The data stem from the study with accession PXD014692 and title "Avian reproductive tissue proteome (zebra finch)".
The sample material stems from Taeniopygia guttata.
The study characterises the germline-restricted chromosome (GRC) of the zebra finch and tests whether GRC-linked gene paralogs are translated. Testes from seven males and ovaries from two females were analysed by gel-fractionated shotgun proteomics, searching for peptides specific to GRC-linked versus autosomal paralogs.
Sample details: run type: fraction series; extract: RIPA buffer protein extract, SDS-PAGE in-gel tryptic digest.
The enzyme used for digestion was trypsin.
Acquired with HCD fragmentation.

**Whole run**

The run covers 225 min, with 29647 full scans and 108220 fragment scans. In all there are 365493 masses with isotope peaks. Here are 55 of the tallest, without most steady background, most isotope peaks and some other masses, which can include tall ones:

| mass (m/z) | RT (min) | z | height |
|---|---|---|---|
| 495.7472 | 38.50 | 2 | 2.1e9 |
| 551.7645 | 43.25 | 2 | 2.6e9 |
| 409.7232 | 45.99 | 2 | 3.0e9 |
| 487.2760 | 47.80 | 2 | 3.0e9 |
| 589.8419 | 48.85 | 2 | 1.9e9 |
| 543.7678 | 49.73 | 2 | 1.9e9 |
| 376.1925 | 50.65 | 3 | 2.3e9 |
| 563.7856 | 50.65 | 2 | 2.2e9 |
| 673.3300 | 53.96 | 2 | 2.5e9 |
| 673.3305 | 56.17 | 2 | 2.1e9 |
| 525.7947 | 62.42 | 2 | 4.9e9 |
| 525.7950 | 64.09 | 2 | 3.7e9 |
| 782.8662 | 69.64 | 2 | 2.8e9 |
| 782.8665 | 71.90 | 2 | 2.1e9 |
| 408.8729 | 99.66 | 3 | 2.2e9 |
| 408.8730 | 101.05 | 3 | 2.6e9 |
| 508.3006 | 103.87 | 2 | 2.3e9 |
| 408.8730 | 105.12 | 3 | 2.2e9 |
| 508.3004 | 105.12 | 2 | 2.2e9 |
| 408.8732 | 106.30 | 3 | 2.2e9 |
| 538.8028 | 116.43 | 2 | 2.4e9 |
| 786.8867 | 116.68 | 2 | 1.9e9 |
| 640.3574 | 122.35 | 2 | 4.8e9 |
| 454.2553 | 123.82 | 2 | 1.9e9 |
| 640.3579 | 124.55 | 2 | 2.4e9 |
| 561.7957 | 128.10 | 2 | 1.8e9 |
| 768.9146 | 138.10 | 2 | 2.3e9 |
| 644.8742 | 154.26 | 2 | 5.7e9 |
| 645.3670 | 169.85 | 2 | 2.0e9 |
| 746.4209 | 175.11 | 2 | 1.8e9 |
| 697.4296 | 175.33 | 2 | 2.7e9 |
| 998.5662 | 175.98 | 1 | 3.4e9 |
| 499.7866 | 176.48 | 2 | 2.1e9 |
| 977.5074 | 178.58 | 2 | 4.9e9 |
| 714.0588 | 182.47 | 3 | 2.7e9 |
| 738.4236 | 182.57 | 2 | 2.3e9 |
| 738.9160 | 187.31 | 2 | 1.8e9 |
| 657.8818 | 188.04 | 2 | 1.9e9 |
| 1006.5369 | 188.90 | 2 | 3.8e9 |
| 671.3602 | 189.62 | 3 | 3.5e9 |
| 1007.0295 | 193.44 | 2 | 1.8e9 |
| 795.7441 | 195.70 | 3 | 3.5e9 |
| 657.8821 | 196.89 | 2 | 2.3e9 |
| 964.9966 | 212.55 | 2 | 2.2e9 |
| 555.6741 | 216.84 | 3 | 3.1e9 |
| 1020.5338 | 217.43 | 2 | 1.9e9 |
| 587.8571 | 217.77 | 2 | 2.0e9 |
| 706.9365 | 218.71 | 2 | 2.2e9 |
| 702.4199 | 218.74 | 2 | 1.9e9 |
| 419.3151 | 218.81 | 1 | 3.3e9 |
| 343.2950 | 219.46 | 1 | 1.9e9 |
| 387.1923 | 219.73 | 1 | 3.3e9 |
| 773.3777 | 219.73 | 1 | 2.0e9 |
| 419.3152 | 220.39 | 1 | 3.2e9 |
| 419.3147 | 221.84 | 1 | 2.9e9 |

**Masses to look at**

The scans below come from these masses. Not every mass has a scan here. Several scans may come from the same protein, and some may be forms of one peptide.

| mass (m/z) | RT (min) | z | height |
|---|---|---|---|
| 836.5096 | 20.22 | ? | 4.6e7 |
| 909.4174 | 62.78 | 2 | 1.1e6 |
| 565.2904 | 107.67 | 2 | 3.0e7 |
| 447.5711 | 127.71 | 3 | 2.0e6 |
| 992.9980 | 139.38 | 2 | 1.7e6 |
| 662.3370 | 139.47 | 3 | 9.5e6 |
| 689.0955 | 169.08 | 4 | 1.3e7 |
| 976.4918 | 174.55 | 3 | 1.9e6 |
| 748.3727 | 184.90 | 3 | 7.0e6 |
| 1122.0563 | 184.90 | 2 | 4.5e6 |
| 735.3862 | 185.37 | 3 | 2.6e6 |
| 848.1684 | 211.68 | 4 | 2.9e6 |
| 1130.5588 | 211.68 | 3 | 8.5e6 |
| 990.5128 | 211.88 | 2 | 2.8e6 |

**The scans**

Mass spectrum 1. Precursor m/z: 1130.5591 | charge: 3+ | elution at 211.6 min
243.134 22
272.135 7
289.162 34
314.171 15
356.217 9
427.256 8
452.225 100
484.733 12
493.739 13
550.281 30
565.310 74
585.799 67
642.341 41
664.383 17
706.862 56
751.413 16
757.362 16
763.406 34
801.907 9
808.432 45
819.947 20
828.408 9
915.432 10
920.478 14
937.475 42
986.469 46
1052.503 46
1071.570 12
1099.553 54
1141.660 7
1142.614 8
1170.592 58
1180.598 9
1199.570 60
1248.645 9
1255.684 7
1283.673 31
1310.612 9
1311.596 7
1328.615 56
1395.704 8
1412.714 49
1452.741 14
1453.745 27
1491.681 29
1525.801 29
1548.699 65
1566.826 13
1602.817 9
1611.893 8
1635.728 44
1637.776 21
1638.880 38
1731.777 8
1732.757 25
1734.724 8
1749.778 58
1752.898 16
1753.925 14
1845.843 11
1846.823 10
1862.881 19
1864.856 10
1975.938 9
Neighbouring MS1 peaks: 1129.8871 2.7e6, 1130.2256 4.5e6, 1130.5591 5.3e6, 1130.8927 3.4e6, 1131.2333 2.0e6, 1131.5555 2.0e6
Suggested sequence: RPPSFGDASAIALELLNSGYEFDEGSVIYNR via the M+2 peak (99%)
From: ATP synthase F(1) complex subunit gamma, mitochondrial (ATP5F1C, A0A674GC20)
Labelled peaks:
289.162 → y2
452.225 → y3
565.310 → y4
664.383 → y5
751.413 → y6
808.432 → y7
937.475 → y8
1052.503 → y9
1199.570 → y10
1328.615 → y11
1491.681 → y12
1548.699 → y13
1635.728 → y14
1749.778 → y15
1975.938 → y17
642.341 → b6
757.362 → b7
828.408 → b8
915.432 → b9
986.469 → b10
493.739 → b10 2+
1099.553 → b11
550.281 → b11 2+
1170.592 → b12
585.799 → b12 2+
1283.673 → b13
1412.714 → b14
706.862 → b14 2+
1525.801 → b15
763.406 → b15 2+
1638.880 → b16
819.947 → b16 2+
920.478 → b18 2+
272.135 → y2-NH3
1310.612 → y11-H2O
1311.596 → y11-NH3
1731.777 → y15-H2O
1732.757 → y15-NH3
1845.843 → y16-NH3
484.733 → b10-H2O 2+
1255.684 → a13
243.134 → internal-LE
314.171 → internal-ALE
356.217 → internal-LEL
427.256 → internal-IALE

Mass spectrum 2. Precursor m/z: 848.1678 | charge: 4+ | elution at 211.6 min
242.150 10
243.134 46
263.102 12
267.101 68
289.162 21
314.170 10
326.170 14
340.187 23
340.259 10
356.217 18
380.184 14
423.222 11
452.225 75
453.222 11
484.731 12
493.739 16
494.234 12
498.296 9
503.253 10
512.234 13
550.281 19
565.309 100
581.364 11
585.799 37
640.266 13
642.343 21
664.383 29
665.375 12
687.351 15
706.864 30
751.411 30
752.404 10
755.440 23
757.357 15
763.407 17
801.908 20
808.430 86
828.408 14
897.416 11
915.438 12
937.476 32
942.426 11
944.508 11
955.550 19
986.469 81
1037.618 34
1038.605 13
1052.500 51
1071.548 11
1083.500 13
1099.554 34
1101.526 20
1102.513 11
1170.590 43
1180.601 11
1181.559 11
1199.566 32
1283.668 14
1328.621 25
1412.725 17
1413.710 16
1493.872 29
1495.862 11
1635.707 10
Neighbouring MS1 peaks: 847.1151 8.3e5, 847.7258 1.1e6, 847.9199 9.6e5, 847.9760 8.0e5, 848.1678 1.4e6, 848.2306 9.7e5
Suggested sequence: RPPSFGDASAIALELLNSGYEFDEGSVIYNR via the M+2 peak (80%); else RPPSFGDASAIALELLN(+0.98)SGYEFDEGSVIYNR via the M+1 peak (15%)
From: ATP synthase F(1) complex subunit gamma, mitochondrial (ATP5F1C, A0A674GC20)
Labelled peaks (first sequence):
289.162 → y2
452.225 → y3
565.309 → y4
664.383 → y5
751.411 → y6
808.430 → y7
937.476 → y8
1052.500 → y9
1199.566 → y10
1328.621 → y11
642.343 → b6
757.357 → b7
828.408 → b8
915.438 → b9
986.469 → b10
493.739 → b10 2+
1099.554 → b11
550.281 → b11 2+
1170.590 → b12
585.799 → b12 2+
1283.668 → b13
1412.725 → b14
706.864 → b14 2+
763.407 → b15 2+
1181.559 → y10-H2O
897.416 → b9-H2O
484.731 → b10-H2O 2+
243.134 → internal-LE
263.102 → internal-FD
314.170 → internal-ALE
356.217 → internal-LEL

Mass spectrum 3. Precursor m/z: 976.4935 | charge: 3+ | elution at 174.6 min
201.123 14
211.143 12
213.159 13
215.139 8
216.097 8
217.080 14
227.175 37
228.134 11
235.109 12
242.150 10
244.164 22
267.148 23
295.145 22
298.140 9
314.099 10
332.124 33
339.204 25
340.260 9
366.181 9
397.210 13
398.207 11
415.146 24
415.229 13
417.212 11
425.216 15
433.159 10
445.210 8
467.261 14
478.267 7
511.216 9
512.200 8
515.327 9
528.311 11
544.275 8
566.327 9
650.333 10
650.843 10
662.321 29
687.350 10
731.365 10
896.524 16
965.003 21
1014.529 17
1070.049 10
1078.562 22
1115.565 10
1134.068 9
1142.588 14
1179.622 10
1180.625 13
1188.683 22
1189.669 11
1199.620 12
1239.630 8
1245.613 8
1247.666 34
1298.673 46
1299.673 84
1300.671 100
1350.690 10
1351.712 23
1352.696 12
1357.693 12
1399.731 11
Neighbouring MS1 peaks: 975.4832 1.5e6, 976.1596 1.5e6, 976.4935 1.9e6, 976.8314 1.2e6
Suggested sequence: ESDTPLQQVSIEEILEEQRVEQQAK via the M+1 peak (85%)
From: U6 snRNA-associated Sm-like protein LSm1 (LSM1, A0A674GQA1)
Labelled peaks:
1115.565 → y9
1357.693 → y11
965.003 → y16 2+
1014.529 → y17 2+
1078.562 → y18 2+
1142.588 → y19 2+
1247.666 → y21 2+
217.080 → b2
433.159 → b4
201.123 → y2-NH3
1070.049 → y18-NH3 2+
1134.068 → y19-NH3 2+
314.099 → b3-H2O
415.146 → b4-H2O
512.200 → b5-H2O
339.204 → internal-PLQ
467.261 → internal-PLQQ
566.327 → internal-PLQQV

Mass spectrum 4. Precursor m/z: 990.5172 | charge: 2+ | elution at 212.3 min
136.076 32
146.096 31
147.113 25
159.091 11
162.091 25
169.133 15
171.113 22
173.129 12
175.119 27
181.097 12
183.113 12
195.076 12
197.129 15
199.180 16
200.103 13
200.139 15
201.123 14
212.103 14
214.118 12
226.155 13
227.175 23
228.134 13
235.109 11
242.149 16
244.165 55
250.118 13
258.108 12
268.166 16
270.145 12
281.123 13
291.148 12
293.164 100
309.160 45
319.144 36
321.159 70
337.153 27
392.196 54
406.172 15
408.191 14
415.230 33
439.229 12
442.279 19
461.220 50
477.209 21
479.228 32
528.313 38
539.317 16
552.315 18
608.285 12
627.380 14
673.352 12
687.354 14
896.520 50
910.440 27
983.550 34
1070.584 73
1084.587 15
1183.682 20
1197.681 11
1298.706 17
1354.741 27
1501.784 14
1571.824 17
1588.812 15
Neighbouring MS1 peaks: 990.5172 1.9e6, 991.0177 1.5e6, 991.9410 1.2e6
Suggested sequence: NYQEFTLANILYYSLK (90%)
From: ATP synthase F(1) complex subunit gamma, mitochondrial (ATP5F1C, A0A674GC20)
Labelled peaks:
147.113 → y1
673.352 → y5
1084.587 → y9
1197.681 → y10
1298.706 → y11
406.172 → b3
250.118 → a2
136.076 → Y immonium

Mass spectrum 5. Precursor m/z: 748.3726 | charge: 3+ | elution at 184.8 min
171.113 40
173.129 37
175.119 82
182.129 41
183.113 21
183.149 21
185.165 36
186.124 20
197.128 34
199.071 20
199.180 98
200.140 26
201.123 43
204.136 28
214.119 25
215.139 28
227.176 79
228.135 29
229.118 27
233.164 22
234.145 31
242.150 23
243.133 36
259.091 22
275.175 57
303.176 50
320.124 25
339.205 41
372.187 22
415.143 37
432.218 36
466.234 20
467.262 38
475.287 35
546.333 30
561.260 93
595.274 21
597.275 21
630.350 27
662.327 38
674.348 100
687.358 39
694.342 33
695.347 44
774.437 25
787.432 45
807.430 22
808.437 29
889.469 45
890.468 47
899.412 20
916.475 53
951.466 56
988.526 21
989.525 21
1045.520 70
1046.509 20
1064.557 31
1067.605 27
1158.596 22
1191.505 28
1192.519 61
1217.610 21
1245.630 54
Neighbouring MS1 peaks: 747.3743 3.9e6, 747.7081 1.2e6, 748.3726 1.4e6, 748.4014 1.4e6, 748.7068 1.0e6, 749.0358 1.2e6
Suggested sequence: ESDTPLQQVSIEEILEEQR (99%)
From: U6 snRNA-associated Sm-like protein LSm1 (LSM1, A0A674GQA1)
Labelled peaks:
175.119 → y1
303.176 → y2
432.218 → y3
561.260 → y4
674.348 → y5
787.432 → y6
916.475 → y7
1045.520 → y8
1158.596 → y9
1245.630 → y10
899.412 → b8
199.071 → b2-H2O
415.143 → b4-H2O
339.205 → internal-PLQ
467.262 → internal-PLQQ

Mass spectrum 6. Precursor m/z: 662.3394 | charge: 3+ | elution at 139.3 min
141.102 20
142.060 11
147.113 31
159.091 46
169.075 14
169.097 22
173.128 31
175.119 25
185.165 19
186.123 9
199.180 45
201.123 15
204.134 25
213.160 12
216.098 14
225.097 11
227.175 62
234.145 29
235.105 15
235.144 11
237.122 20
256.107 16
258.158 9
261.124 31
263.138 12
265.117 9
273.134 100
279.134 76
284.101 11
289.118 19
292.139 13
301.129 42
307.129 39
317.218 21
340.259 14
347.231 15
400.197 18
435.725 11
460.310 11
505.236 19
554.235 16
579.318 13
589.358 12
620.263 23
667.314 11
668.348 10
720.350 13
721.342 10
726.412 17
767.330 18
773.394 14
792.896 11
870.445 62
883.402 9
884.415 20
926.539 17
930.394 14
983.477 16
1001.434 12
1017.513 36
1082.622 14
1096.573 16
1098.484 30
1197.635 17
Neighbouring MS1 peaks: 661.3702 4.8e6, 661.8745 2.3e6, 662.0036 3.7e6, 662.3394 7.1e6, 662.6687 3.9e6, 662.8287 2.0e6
Suggested sequence: NWVYSHDGVSLHELLSK via the M+1 peak (99%)
From: Frataxin, mitochondrial (FXN, A0A674G807)
Labelled peaks:
147.113 → y1
234.145 → y2
347.231 → y3
460.310 → y4
589.358 → y5
726.412 → y6
926.539 → y8
1082.622 → y10
1197.635 → y11
792.896 → y14 2+
301.129 → b2
400.197 → b3
284.101 → b2-NH3
273.134 → a2
159.091 → W immonium

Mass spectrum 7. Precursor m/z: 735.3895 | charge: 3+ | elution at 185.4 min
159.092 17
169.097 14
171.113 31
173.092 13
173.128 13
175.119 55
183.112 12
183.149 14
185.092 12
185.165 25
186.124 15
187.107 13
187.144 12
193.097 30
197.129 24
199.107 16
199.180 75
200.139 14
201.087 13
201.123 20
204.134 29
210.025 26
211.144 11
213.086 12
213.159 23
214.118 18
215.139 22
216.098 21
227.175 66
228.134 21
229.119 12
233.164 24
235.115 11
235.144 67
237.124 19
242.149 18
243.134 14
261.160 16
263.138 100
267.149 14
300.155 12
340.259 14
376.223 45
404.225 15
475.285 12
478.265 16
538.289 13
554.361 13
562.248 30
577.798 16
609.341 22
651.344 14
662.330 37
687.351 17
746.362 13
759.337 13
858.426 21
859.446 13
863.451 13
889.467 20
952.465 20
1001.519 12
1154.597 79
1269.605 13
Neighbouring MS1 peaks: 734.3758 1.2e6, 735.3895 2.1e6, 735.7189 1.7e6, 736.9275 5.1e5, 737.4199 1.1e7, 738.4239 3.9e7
Suggested sequence: YVIIPTTFDPGHEGEFLLR (75%)
From: Calpain 5 (CAPN5, A0A674HBG9), if the peptide is right
Labelled peaks:
175.119 → y1
863.451 → y7
1154.597 → y10
577.798 → y10 2+
1269.605 → y11
858.426 → y15 2+
263.138 → b2
376.223 → b3
662.330 → b12-H2O 2+
235.144 → a2
300.155 → internal-PTT
562.248 → internal-PTTFD

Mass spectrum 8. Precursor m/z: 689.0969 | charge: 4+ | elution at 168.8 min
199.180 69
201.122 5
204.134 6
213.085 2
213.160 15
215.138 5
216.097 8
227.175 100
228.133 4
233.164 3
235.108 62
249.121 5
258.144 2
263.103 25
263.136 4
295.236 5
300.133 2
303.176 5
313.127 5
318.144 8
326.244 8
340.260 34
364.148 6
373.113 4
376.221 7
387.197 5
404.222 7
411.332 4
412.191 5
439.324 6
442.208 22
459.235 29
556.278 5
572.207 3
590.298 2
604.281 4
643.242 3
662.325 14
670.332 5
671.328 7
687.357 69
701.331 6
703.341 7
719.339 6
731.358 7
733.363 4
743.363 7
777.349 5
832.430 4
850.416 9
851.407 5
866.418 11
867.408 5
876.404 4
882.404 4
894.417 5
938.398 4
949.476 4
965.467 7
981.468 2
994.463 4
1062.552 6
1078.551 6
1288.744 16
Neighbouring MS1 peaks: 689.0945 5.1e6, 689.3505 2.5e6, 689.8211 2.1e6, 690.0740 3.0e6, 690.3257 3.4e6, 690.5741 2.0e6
Suggested sequence: no peptide assigned

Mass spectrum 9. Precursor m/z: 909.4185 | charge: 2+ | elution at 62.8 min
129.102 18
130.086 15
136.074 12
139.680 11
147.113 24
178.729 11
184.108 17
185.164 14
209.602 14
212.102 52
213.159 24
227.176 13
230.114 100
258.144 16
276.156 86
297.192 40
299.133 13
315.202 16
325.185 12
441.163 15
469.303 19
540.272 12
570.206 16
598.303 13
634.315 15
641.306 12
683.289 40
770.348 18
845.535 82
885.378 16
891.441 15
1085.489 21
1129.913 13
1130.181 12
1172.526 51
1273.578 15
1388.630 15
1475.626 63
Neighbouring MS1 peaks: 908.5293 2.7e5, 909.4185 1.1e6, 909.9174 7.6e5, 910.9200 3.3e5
Suggested sequence: AGTLSDTSSLDETTYEK (99%)
From: Frataxin, mitochondrial (FXN, A0A674G807)
Labelled peaks:
147.113 → y1
276.156 → y2
540.272 → y4
641.306 → y5
770.348 → y6
885.378 → y7
1085.489 → y9
1172.526 → y10
1273.578 → y11
1388.630 → y12
1475.626 → y13
230.114 → b3
129.102 → y1-H2O
130.086 → y1-NH3
258.144 → y2-H2O
212.102 → b3-H2O
325.185 → b4-H2O
136.074 → Y immonium

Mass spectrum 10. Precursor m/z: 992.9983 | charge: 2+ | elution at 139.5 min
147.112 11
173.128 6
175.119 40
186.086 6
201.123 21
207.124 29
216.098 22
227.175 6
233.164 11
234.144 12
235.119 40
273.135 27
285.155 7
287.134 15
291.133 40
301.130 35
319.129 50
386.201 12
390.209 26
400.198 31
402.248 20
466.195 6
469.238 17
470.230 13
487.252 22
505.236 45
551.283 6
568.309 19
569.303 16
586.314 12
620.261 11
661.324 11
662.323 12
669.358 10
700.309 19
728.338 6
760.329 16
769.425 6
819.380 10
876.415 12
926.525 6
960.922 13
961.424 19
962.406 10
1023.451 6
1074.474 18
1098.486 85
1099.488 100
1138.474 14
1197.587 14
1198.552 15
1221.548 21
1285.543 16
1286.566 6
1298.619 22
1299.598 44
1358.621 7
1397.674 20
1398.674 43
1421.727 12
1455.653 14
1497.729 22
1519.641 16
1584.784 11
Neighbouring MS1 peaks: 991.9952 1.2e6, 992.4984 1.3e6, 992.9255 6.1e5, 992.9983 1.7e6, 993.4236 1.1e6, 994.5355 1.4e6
Suggested sequence: NWVYSHDGVSLHELLSK via the M+1 peak (55%)
From: Frataxin, mitochondrial (FXN, A0A674G807), if the peptide is right
Labelled peaks:
147.112 → y1
234.144 → y2
926.525 → y8
1421.727 → y13
1584.784 → y14
301.130 → b2
400.198 → b3
819.380 → b14 2+
273.135 → a2

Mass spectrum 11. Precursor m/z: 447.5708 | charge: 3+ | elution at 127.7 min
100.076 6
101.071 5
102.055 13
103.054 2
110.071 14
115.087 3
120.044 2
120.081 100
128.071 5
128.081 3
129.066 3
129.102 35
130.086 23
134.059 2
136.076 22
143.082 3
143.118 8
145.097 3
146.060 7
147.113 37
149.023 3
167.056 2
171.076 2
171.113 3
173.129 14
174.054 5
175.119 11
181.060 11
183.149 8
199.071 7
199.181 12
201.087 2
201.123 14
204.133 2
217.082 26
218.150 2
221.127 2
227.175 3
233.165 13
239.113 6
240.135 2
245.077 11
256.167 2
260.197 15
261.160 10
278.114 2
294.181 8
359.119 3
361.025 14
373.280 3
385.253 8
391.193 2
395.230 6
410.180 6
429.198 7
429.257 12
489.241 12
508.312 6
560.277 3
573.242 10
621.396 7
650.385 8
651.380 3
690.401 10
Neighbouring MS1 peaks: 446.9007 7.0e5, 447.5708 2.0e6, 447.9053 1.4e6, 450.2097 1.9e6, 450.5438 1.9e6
Suggested sequence: THGNYFLLTFK (99%)
From: ATP synthase F(1) complex subunit gamma, mitochondrial (ATP5F1C, A0A674GC20)
Labelled peaks:
147.113 → y1
294.181 → y2
395.230 → y3
508.312 → y4
621.396 → y5
239.113 → b2
410.180 → b4
573.242 → b5
129.102 → y1-H2O
130.086 → y1-NH3
110.071 → H immonium
120.081 → F immonium
136.076 → Y immonium

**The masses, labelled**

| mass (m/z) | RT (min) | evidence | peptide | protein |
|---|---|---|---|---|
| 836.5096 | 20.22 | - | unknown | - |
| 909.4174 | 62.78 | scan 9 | AGTLSDTSSLDETTYEK | FXN |
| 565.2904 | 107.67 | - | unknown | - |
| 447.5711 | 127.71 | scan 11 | THGNYFLLTFK | ATP5F1C |
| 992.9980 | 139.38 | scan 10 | NWVYSHDGVSLHELLSK via the M+1 peak (uncertain) | FXN, if the peptide is right |
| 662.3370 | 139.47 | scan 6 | NWVYSHDGVSLHELLSK via the M+1 peak | FXN |
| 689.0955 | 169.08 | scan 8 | unknown | - |
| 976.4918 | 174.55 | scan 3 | ESDTPLQQVSIEEILEEQRVEQQAK via the M+1 peak | LSM1 |
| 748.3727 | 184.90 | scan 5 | ESDTPLQQVSIEEILEEQR | LSM1 |
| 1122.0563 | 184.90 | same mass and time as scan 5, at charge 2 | ESDTPLQQVSIEEILEEQR | LSM1 |
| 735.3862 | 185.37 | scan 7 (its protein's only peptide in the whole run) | YVIIPTTFDPGHEGEFLLR (uncertain) | CAPN5, if the peptide is right (rests on one peptide) |
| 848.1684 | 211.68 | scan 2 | RPPSFGDASAIALELLNSGYEFDEGSVIYNR via the M+2 peak (uncertain) | ATP5F1C |
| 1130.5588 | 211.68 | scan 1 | RPPSFGDASAIALELLNSGYEFDEGSVIYNR via the M+2 peak | ATP5F1C |
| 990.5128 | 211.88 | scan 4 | NYQEFTLANILYYSLK | ATP5F1C |

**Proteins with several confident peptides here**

- Scans 1, 2, 4 and 11: 3 peptides of ATP synthase F(1) complex subunit gamma, mitochondrial (ATP5F1C, A0A674GC20). These scans cover residues 213-223, 228-258 and 297-312 of its 367 residues.
- Scans 3 and 5: 2 peptides of U6 snRNA-associated Sm-like protein LSm1 (LSM1, A0A674GQA1). These scans cover residues 149-173 of its 200 residues.
- Scans 6 and 9: 2 peptides of Frataxin, mitochondrial (FXN, A0A674G807). These scans cover residues 105-121 and 196-212 of its 235 residues. Scan 10 may belong here too.